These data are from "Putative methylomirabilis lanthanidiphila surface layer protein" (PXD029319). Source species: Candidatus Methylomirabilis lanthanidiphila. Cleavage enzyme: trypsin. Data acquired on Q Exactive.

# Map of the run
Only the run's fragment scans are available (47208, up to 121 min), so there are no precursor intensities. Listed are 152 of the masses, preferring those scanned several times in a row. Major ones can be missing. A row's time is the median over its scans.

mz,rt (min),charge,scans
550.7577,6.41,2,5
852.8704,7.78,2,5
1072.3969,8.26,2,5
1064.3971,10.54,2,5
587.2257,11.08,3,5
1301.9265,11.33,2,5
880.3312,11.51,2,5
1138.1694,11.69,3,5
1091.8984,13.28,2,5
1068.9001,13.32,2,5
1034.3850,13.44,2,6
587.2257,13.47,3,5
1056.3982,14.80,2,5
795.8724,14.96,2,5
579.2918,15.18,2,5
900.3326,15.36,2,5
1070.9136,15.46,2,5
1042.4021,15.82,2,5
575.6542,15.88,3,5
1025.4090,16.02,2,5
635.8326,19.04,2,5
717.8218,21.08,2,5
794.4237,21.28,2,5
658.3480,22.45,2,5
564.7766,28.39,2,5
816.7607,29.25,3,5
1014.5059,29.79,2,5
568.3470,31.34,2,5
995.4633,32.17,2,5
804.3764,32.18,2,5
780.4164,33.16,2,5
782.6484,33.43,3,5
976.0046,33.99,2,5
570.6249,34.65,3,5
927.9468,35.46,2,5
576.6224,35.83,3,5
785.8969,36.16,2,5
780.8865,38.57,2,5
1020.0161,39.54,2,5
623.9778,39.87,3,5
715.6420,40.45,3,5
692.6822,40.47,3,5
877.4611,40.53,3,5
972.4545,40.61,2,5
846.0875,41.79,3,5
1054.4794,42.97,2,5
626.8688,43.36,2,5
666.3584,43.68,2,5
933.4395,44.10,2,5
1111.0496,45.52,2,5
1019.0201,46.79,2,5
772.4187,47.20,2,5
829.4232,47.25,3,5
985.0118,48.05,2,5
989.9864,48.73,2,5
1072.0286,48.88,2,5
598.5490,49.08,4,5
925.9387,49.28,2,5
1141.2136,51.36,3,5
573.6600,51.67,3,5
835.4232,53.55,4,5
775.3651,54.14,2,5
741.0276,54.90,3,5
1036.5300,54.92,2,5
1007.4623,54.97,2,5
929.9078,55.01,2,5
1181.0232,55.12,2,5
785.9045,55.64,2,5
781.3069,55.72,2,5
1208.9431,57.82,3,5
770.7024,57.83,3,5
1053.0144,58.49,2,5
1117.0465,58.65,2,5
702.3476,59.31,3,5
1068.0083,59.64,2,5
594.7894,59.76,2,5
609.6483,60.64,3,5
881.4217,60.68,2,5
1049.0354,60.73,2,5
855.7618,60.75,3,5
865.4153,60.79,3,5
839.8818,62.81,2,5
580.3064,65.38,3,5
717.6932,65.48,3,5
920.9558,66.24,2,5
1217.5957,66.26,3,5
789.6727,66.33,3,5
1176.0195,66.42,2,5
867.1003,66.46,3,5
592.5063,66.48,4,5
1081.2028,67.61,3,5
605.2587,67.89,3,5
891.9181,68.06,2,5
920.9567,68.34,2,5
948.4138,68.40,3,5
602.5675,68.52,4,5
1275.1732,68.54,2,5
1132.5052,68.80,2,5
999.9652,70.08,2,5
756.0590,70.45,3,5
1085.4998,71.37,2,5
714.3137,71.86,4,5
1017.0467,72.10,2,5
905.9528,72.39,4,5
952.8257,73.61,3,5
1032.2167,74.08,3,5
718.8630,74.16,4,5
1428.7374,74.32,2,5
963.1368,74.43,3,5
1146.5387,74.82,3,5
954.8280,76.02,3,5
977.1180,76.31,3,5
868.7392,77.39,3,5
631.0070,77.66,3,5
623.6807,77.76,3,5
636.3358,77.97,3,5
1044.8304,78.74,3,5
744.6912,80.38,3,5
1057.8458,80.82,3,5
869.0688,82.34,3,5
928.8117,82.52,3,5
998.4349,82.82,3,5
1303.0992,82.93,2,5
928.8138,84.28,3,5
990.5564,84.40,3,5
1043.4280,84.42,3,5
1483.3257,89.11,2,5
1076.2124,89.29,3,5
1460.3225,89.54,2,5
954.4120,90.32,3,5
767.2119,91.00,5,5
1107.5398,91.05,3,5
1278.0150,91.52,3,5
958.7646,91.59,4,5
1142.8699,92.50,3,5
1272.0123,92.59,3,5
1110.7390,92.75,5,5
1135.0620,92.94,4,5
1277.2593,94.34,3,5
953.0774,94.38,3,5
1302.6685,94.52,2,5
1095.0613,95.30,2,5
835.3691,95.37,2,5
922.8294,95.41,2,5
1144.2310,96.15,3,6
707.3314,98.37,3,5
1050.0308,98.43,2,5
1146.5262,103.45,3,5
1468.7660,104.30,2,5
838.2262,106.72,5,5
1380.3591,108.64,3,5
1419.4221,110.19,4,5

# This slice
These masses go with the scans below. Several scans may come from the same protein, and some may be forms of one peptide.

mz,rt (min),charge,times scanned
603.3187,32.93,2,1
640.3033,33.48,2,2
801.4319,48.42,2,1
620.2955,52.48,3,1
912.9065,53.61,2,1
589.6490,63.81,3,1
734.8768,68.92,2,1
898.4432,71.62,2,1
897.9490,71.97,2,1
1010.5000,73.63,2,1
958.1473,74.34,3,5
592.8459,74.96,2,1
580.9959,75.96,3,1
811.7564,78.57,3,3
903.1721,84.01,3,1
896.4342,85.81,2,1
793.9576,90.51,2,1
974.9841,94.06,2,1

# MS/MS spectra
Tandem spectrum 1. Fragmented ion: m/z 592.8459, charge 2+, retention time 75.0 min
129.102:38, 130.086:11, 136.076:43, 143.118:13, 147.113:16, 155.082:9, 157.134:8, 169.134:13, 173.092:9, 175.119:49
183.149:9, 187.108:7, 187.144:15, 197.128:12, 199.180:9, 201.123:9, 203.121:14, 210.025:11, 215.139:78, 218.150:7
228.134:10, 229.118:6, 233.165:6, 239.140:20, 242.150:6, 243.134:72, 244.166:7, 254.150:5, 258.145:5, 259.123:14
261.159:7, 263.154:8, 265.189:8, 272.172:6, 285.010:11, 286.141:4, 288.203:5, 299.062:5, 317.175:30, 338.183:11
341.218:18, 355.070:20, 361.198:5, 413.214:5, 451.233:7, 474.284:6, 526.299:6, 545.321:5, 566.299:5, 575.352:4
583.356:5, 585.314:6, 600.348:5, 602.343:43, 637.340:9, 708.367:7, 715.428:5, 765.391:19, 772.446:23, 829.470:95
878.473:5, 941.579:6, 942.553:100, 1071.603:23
Candidates:
#1 IELGGLGALWR (confidence 0.99)
Ions assigned: 175.119 = y1; 361.198 = y2; 474.284 = y3; 545.321 = y4; 602.343 = y5; 715.428 = y6; 772.446 = y7; 829.470 = y8; 942.553 = y9; 1071.603 = y10; 243.134 = b2; 583.356 = b6; 585.314 = y5-NH3; 215.139 = a2; 228.134 = internal LGG; 242.150 = internal LGA; 341.218 = internal LGGL

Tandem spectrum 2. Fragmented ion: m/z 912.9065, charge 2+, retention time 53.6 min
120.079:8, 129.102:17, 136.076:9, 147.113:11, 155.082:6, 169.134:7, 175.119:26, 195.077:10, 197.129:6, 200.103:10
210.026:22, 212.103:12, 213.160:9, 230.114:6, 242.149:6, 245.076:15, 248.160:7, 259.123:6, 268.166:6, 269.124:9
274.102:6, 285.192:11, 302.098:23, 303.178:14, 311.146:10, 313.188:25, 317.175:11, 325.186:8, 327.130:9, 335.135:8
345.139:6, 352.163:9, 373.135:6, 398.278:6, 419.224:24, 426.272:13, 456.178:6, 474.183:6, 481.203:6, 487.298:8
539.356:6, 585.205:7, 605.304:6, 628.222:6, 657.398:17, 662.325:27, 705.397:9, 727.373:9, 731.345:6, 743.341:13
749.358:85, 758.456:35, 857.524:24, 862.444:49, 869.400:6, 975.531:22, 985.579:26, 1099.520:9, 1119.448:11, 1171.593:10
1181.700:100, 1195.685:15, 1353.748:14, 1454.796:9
Candidates: no confident match

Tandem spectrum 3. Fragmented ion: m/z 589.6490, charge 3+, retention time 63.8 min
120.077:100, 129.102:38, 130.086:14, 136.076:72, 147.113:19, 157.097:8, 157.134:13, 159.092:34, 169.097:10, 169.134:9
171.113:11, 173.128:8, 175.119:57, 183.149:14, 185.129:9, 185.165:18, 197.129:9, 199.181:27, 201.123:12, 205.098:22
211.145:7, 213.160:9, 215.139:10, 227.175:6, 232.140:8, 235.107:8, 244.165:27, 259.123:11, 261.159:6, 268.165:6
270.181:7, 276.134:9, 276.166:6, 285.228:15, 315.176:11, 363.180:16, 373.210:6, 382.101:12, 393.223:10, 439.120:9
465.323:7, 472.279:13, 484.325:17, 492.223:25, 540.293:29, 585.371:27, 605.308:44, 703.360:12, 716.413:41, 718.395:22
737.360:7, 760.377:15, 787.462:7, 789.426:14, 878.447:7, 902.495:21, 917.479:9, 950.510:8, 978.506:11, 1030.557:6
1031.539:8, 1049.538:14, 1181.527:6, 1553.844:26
Candidates:
#1 SPISHTNLGAALLEMGR (confidence 0.98)
Ions assigned: 175.119 = y1; 232.140 = y2; 363.180 = y3; 492.223 = y4; 605.308 = y5; 718.395 = y6; 789.426 = y7; 917.479 = y9; 1030.557 = y10; 737.360 = b7; 978.506 = b10; 1049.538 = b11; 1031.539 = b11-H2O; 157.097 = a2; 270.181 = a3; 950.510 = a10

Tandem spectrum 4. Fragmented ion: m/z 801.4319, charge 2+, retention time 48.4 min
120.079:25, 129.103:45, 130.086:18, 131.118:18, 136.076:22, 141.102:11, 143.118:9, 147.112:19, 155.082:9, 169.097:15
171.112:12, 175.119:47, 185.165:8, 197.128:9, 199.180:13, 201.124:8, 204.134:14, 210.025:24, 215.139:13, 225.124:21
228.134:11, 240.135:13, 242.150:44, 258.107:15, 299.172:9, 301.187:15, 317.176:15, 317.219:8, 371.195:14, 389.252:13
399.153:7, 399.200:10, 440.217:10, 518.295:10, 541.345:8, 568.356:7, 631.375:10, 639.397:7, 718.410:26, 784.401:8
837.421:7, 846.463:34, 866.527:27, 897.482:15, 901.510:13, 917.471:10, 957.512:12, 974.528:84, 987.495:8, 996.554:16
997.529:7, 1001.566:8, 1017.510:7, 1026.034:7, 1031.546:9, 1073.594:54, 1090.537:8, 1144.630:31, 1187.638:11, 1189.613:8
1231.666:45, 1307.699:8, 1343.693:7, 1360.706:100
Candidates:
#1 IQESAVQQSLETIR (confidence 0.99)
Ions assigned: 175.119 = y1; 389.252 = y3; 518.295 = y4; 631.375 = y5; 718.410 = y6; 846.463 = y7; 974.528 = y8; 1073.594 = y9; 1144.630 = y10; 1231.666 = y11; 1360.706 = y12; 242.150 = b2; 371.195 = b3; 1343.693 = y12-NH3; 225.124 = b2-NH3; 440.217 = b4-H2O; 143.118 = internal AV-CO; 171.112 = internal AV; 197.128 = internal TI-H2O; 201.124 = internal SL; 215.139 = internal TI; 228.134 = internal VQ; 258.107 = internal QE; 299.172 = internal AVQ

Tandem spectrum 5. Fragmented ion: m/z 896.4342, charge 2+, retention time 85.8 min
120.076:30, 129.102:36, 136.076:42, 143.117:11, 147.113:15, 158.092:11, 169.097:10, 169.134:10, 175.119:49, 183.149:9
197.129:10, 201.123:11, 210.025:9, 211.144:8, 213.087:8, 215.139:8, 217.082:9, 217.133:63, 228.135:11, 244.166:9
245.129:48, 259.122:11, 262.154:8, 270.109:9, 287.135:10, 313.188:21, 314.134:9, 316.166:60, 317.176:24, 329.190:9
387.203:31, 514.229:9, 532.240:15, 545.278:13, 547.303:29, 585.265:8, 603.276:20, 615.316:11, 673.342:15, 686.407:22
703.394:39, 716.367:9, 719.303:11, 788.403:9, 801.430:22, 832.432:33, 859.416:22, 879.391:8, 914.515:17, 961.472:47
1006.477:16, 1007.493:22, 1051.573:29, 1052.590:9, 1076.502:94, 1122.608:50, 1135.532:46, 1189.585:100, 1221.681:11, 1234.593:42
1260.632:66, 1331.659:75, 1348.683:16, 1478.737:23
Candidates:
#1 TDPFAALDEEGVGALMR (confidence 0.99)
Ions assigned: 175.119 = y1; 547.303 = y5; 703.394 = y7; 832.432 = y8; 961.472 = y9; 1076.502 = y10; 1189.585 = y11; 1260.632 = y12; 1331.659 = y13; 1478.737 = y14; 788.403 = y15^2; 217.082 = b2; 314.134 = b3; 532.240 = b5; 603.276 = b6; 716.367 = b7; 158.092 = y1-NH3; 514.229 = b5-H2O; 585.265 = b6-H2O; 213.087 = internal DP; 217.133 = internal PF-CO; 228.135 = internal VGA; 245.129 = internal PF; 316.166 = internal PFA; 387.203 = internal PFAA; 615.316 = internal PFAALD

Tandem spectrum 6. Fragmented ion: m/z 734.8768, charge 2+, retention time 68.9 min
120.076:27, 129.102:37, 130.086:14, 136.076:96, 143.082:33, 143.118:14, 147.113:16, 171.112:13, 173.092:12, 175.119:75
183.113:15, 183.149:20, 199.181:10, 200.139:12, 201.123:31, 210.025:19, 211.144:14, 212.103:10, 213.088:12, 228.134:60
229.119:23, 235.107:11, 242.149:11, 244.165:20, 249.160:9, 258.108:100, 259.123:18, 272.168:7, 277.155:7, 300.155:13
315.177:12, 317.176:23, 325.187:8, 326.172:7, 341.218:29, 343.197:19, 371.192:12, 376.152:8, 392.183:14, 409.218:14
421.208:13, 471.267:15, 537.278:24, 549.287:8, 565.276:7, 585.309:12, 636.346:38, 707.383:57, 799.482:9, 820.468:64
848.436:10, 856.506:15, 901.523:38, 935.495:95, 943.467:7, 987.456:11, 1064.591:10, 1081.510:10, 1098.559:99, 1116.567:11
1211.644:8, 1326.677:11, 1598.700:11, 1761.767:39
Candidates:
#1 AADLYDLAVQAYR (confidence 0.99)
Ions assigned: 175.119 = y1; 409.218 = y3; 537.278 = y4; 636.346 = y5; 707.383 = y6; 820.468 = y7; 935.495 = y8; 1098.559 = y9; 1211.644 = y10; 1326.677 = y11; 143.082 = b2; 258.108 = b3; 371.192 = b4; 343.197 = a4; 143.118 = internal AV-CO; 171.112 = internal AV; 200.139 = internal VQ-CO; 201.123 = internal DL-CO; 228.134 = internal VQ; 229.119 = internal DL; 235.107 = internal AY; 249.160 = internal LY-CO; 277.155 = internal LY; 300.155 = internal ADL; 392.183 = internal DLY; 136.076 = imm(Y)

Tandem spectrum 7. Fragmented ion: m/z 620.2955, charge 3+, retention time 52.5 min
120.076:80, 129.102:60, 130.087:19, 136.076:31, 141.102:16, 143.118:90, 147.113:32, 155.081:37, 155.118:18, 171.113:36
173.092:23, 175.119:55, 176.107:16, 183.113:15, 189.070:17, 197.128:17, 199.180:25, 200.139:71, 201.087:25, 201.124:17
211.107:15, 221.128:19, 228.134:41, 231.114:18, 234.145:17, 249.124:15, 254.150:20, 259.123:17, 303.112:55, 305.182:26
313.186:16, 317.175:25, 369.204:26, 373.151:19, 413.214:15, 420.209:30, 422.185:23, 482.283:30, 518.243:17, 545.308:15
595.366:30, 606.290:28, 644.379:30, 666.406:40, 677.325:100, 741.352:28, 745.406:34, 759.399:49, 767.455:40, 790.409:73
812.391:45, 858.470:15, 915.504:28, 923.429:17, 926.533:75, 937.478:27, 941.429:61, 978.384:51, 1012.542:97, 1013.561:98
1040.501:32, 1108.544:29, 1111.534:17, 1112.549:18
Candidates:
#1 AVFTAEEAVEAAEQHEK (confidence 0.90)
Ions assigned: 147.113 = y1; 413.214 = y3; 741.352 = y6; 812.391 = y7; 941.429 = y8; 1040.501 = y9; 1111.534 = y10; 171.113 = b2; 129.102 = y1-H2O; 130.087 = y1-NH3; 923.429 = y8-H2O; 143.118 = a2

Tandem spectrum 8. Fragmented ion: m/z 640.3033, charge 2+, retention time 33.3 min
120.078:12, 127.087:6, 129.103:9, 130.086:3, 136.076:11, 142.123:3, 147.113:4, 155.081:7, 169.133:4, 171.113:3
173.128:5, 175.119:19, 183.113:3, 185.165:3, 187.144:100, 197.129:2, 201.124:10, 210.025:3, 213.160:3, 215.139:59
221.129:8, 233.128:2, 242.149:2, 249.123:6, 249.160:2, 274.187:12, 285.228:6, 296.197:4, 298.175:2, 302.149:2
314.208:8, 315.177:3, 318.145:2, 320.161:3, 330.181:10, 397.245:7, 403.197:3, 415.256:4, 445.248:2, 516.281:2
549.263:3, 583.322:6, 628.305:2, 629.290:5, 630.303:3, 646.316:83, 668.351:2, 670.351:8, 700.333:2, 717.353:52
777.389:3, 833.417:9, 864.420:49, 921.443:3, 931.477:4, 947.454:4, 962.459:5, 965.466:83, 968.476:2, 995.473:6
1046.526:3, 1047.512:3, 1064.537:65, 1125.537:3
Candidates:
#1 GPYEYSPPDVR (confidence 0.90)
Ions assigned: 175.119 = y1; 274.187 = y2; 583.322 = y5; 670.351 = y6; 833.417 = y7; 962.459 = y8; 155.081 = b2; 318.145 = b3; 127.087 = a2; 136.076 = imm(Y)

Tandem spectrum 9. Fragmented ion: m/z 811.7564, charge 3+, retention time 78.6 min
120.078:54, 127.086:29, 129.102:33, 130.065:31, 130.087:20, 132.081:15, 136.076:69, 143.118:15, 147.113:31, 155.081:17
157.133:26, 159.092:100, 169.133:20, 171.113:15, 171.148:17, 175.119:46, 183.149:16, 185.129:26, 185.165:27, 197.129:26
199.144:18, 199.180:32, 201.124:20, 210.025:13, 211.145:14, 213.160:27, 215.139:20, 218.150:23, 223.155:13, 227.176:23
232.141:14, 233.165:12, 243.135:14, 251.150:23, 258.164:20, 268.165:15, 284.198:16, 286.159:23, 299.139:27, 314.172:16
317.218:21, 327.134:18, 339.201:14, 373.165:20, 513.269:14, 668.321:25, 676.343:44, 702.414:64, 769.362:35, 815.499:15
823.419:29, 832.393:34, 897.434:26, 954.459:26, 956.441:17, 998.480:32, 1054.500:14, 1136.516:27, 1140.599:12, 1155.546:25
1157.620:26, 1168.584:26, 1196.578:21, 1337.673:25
Candidates:
#1 AIELN(deam)PTSAAPVVGLTQTYAAMGR with an M+1 precursor (confidence 0.80)
#2 AIELNPTSAAPVVGLTQTYAAMGR with an M+2 precursor (confidence 0.05)
Ions assigned, assuming the first: 175.119 = y1; 232.141 = y2; 668.321 = y6; 769.362 = y7; 897.434 = y8; 998.480 = y9; 1168.584 = y11; 185.129 = b2; 314.172 = b3; 157.133 = a2; 268.165 = internal APV; 339.201 = internal AAPV; 136.076 = imm(Y)

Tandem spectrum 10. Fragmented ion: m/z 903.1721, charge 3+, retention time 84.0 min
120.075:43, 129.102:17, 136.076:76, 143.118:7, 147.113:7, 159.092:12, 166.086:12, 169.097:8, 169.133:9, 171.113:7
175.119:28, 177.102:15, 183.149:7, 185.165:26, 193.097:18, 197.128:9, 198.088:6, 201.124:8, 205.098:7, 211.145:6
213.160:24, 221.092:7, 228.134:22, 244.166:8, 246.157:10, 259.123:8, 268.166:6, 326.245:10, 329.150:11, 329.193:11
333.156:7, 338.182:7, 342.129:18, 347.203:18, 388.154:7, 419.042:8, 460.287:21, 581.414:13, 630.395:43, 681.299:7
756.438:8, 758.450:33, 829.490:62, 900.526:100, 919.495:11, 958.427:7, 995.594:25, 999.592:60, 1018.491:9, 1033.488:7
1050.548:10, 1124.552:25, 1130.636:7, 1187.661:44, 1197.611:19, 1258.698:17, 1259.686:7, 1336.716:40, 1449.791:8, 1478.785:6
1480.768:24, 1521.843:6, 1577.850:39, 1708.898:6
Candidates:
#1 VILVRPETSPEDIAGMVAAQGILTAR (confidence 0.99)
Ions assigned: 175.119 = y1; 246.157 = y2; 347.203 = y3; 460.287 = y4; 630.395 = y6; 758.450 = y7; 829.490 = y8; 900.526 = y9; 999.592 = y10; 1130.636 = y11; 1187.661 = y12; 1258.698 = y13; 213.160 = b2; 326.245 = b3; 581.414 = b5; 995.594 = b9; 1336.716 = b12; 1449.791 = b13; 1577.850 = b15; 1708.898 = b16; 329.193 = y3-H2O; 185.165 = a2; 143.118 = internal VA-CO; 171.113 = internal VA; 342.129 = internal PED

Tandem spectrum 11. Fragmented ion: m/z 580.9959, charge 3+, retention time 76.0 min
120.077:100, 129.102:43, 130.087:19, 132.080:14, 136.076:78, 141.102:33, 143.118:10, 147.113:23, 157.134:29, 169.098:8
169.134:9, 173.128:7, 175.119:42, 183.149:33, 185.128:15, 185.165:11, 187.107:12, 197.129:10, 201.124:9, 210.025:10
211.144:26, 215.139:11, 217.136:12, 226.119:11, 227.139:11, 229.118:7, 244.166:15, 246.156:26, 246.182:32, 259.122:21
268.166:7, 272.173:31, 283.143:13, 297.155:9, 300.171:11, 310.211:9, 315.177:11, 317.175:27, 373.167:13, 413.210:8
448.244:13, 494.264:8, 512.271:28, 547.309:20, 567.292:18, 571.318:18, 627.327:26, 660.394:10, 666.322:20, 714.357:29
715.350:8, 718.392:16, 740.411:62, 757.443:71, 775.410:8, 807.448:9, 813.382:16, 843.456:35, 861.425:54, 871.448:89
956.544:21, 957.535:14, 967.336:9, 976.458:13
Candidates:
#1 RPFPEIMIPLVSDVK (confidence 0.99)
Ions assigned: 147.113 = y1; 246.182 = y2; 448.244 = y4; 547.309 = y5; 660.394 = y6; 757.443 = y7; 627.327 = b5; 740.411 = b6; 871.448 = b7; 129.102 = y1-H2O; 130.087 = y1-NH3; 843.456 = a7; 310.211 = internal PLV; 512.271 = internal PLVSD; 715.350 = internal PFPEIM

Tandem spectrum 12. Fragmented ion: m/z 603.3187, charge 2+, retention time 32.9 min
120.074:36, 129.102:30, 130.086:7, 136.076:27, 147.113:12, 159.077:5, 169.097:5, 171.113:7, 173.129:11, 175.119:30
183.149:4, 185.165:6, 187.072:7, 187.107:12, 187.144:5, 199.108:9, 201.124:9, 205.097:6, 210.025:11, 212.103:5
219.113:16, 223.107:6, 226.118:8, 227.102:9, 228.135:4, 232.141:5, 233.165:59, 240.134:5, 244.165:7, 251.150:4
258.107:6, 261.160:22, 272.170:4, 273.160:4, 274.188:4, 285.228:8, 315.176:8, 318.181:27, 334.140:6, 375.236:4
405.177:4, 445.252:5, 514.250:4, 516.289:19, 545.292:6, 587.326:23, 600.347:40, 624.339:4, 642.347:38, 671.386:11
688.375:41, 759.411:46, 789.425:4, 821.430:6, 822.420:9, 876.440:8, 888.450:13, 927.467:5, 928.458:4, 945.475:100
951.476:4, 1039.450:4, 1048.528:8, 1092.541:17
Candidates:
#1 LFGEATAANVGR (confidence 0.99)
Ions assigned: 175.119 = y1; 232.141 = y2; 445.252 = y4; 516.289 = y5; 587.326 = y6; 688.375 = y7; 759.411 = y8; 888.450 = y9; 945.475 = y10; 1092.541 = y11; 261.160 = b2; 318.181 = b3; 927.467 = y10-H2O; 233.165 = a2; 159.077 = internal GE-CO; 187.072 = internal GE; 205.097 = internal FG; 258.107 = internal GEA; 334.140 = internal FGE; 405.177 = internal FGEA

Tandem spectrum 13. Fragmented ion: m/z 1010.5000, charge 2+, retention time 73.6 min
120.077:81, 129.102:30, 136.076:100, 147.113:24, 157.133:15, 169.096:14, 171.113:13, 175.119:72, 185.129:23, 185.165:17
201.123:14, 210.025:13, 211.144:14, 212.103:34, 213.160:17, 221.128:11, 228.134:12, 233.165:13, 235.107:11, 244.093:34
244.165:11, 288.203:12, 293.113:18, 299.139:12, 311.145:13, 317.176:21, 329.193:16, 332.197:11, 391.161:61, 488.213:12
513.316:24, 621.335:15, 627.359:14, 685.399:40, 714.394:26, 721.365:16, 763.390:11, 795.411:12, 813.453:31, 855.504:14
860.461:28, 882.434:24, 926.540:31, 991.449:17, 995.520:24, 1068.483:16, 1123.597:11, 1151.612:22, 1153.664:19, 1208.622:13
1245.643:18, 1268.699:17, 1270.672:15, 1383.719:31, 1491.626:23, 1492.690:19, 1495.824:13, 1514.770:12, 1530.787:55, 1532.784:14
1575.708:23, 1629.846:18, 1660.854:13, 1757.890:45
Candidates:
#1 NEFVFDDGGLIVSNPQIR (confidence 0.90)
Ions assigned: 175.119 = y1; 288.203 = y2; 513.316 = y4; 627.359 = y5; 714.394 = y6; 813.453 = y7; 926.540 = y8; 1153.664 = y11; 1268.699 = y12; 1383.719 = y13; 1530.787 = y14; 1629.846 = y15; 244.093 = b2; 391.161 = b3; 228.134 = internal GGL

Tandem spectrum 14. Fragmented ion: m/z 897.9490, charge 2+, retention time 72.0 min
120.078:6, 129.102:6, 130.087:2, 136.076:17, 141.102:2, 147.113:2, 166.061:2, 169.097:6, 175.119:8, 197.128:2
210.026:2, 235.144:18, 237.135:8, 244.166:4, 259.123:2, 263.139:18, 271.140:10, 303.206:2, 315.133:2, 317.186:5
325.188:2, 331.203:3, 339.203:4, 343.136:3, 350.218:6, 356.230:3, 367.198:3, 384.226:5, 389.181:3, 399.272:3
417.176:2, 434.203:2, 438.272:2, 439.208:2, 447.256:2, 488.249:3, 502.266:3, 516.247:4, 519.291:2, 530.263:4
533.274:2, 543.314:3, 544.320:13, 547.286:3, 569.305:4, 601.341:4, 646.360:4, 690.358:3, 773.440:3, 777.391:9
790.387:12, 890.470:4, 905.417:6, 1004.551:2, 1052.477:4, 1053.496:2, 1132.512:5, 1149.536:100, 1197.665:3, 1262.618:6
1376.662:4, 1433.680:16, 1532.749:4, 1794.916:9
Candidates:
#1 VYVGNLPFDMDANAIR (confidence 0.99)
Ions assigned: 175.119 = y1; 544.320 = y5; 790.387 = y7; 905.417 = y8; 1052.477 = y9; 1149.536 = y10; 1262.618 = y11; 1376.662 = y12; 1433.680 = y13; 1532.749 = y14; 263.139 = b2; 533.274 = b5; 646.360 = b6; 890.470 = b8; 1132.512 = y10-NH3; 516.247 = b5-NH3; 235.144 = a2; 271.140 = internal VGN; 325.188 = internal NLP; 384.226 = internal VGNL; 434.203 = internal YVGN; 120.078 = imm(F); 136.076 = imm(Y)

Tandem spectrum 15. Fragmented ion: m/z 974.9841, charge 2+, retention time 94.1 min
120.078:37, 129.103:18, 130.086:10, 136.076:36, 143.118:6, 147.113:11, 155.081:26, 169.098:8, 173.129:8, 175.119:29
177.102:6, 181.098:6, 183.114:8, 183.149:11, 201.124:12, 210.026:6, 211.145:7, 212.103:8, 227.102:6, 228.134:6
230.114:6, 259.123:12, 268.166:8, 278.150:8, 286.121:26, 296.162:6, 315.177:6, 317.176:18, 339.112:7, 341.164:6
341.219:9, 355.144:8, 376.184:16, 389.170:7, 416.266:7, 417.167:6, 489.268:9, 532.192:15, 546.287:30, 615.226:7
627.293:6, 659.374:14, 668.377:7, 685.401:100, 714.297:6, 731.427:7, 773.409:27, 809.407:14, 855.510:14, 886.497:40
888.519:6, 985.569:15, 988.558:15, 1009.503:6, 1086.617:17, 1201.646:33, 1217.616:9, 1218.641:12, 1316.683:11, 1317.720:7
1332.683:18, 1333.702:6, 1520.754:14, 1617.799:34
Candidates:
#1 ISMPGMMDTVLNLGLNDK (confidence 0.99)
Ions assigned: 147.113 = y1; 376.184 = y3; 489.268 = y4; 546.287 = y5; 659.374 = y6; 773.409 = y7; 886.497 = y8; 985.569 = y9; 1086.617 = y10; 1201.646 = y11; 1332.683 = y12; 1520.754 = y14; 1617.799 = y15; 809.407 = y15^2; 201.124 = b2; 129.103 = y1-H2O; 130.086 = y1-NH3; 183.114 = b2-H2O; 173.129 = a2; 286.121 = internal MPG; 341.219 = internal LNL; 417.167 = internal MPGM; 532.192 = internal PGMMD

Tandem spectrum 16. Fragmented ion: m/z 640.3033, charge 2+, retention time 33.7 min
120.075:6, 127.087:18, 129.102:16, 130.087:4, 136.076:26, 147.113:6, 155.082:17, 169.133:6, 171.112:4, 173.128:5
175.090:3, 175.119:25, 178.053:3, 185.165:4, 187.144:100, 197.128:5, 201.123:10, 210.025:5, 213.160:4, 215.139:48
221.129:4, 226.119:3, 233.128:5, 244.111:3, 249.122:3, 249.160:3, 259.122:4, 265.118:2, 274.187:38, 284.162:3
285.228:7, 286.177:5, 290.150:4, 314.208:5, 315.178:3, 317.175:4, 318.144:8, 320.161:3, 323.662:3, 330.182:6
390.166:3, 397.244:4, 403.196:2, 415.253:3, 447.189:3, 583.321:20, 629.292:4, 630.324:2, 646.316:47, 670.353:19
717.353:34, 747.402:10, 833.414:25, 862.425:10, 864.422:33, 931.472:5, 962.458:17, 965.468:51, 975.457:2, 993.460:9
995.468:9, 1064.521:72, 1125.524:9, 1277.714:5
The same precursor as scan 8 and at about the same time. Shared peaks include that scan's b2, b3, y1, y2, y5, y6, y7 and y8.
Candidates:
#1 GPYEYSPPDVR (confidence 0.99)
Ions assigned: 175.119 = y1; 274.187 = y2; 583.321 = y5; 670.353 = y6; 833.414 = y7; 962.458 = y8; 1125.524 = y9; 155.082 = b2; 318.144 = b3; 447.189 = b4; 127.087 = a2; 290.150 = a3; 390.166 = internal PYE; 136.076 = imm(Y)

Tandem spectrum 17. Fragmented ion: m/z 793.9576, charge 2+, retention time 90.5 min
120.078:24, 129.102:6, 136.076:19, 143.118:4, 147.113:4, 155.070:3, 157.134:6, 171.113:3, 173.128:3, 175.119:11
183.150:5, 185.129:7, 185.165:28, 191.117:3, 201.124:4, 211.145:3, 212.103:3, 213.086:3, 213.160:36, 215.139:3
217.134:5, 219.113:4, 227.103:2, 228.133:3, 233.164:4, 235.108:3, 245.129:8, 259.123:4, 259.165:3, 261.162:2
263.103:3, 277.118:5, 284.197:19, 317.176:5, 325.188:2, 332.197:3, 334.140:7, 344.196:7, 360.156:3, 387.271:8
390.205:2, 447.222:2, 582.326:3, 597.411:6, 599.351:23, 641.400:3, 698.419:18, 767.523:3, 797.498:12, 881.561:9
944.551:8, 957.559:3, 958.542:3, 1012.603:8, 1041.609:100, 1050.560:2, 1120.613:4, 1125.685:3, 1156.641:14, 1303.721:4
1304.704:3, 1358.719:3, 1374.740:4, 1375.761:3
Candidates:
#1 AIFELMNGLPVIIR with an M+1 precursor (confidence 0.80)
Ions assigned: 175.119 = y1; 597.411 = y5; 767.523 = y7; 881.561 = y8; 1012.603 = y9; 1125.685 = y10; 185.129 = b2; 332.197 = b3; 157.134 = a2

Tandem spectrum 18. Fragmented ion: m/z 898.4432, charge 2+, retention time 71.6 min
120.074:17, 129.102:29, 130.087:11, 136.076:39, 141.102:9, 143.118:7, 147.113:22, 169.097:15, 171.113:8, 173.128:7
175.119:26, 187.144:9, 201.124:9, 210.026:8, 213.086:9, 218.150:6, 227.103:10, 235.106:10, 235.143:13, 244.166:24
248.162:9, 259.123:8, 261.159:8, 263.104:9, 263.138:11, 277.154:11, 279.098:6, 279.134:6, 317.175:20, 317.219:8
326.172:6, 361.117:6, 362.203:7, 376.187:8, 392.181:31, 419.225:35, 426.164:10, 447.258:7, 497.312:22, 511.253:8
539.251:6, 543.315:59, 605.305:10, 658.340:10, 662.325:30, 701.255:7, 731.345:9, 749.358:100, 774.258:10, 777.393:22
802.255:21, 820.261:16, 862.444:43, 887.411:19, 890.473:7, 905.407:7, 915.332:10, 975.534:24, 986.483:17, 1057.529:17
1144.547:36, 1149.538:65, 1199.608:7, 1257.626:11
Candidates:
#1 VYVGN(deam)LPFDMDANAIR (confidence 0.30)
#2 VYVGNLPFDMDANAIR with an M+1 precursor (confidence 0.10)
Ions assigned, assuming the first: 175.119 = y1; 905.407 = y8; 1149.538 = y10; 263.138 = b2; 362.203 = b3; 419.225 = b4; 887.411 = y8-H2O; 235.143 = a2; 326.172 = internal N(deam)LP; 136.076 = imm(Y)

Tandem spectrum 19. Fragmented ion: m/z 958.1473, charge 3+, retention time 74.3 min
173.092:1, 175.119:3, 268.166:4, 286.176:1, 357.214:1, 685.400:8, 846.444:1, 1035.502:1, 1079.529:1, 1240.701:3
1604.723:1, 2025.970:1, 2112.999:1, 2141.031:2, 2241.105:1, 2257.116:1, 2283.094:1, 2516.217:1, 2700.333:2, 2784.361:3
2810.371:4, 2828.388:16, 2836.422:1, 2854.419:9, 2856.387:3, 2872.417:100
Candidates:
#1 KVTADTDLTADDLMNLVEQFKEVVR + a sodium ion in place of a proton (+21.982 Da) (site open) (confidence 0.40)
Ions assigned: 175.119 = y1; 2257.116 = y19; 1604.723 = b15

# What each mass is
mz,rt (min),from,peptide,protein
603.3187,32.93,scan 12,LFGEATAANVGR,secD
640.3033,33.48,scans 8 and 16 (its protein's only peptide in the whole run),GPYEYSPPDVR,Cytochrome C oxidase (A0A564ZEU8) (rests on one peptide)
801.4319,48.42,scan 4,IQESAVQQSLETIR,secD
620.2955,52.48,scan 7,AVFTAEEAVEAAEQHEK,"Pyruvate, phosphate dikinase (A0A564ZKJ7)"
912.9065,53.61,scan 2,unassigned,-
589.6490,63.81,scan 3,SPISHTNLGAALLEMGR,Membrane protein (A0A564ZKI2)
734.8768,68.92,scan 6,AADLYDLAVQAYR,Membrane protein (A0A564ZKI2)
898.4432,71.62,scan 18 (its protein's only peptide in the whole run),VYVGN(deam)LPFDMDANAIR (only a guess),"RNA-binding protein (A0A564ZII9), if the peptide is right (rests on one peptide)"
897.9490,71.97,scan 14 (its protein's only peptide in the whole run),VYVGNLPFDMDANAIR,RNA-binding protein (A0A564ZII9) (rests on one peptide)
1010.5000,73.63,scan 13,NEFVFDDGGLIVSNPQIR,Membrane protein (A0A564ZKI2)
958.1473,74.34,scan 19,KVTADTDLTADDLMNLVEQFKEVVR with a sodium ion in place of a proton (+21.982 Da); the site is not settled (only a guess),"Pyruvate, phosphate dikinase (A0A564ZKJ7), if the peptide is right"
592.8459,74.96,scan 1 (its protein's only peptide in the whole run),IELGGLGALWR,Iron(III) ABC transporter permease protein (A0A564ZEM9) (rests on one peptide)
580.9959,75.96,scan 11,RPFPEIMIPLVSDVK,"Pyruvate, phosphate dikinase (A0A564ZKJ7)"
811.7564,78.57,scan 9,AIELN(deam)PTSAAPVVGLTQTYAAMGR with an M+1 precursor (uncertain),Membrane protein (A0A564ZKI2)
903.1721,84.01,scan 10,VILVRPETSPEDIAGMVAAQGILTAR,"Pyruvate, phosphate dikinase (A0A564ZKJ7)"
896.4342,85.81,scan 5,TDPFAALDEEGVGALMR,"Pyruvate, phosphate dikinase (A0A564ZKJ7)"
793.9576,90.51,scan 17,AIFELMNGLPVIIR with an M+1 precursor (uncertain),"Pyruvate, phosphate dikinase (A0A564ZKJ7), if the peptide is right"
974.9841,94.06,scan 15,ISMPGMMDTVLNLGLNDK,"Pyruvate, phosphate dikinase (A0A564ZKJ7)"

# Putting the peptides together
- Scans 3, 6, 9 and 13: 4 peptides of Membrane protein (MELA_02078, A0A564ZKI2). These scans cover residues 61-78, 525-548, 579-591 and 634-650 of its 820 residues.
- Scans 4 and 12: 2 peptides of Protein translocase subunit SecD (secD, A0A564ZJW1). These scans cover residues 148-161 and 287-298 of its 531 residues.
- Scans 5, 7, 10, 11 and 15: 5 peptides of Pyruvate, phosphate dikinase (MELA_01454, A0A564ZKJ7). These scans cover residues 102-119, 409-451, 700-714 and 799-815 of its 885 residues. Scans 17 and 19 may belong here too.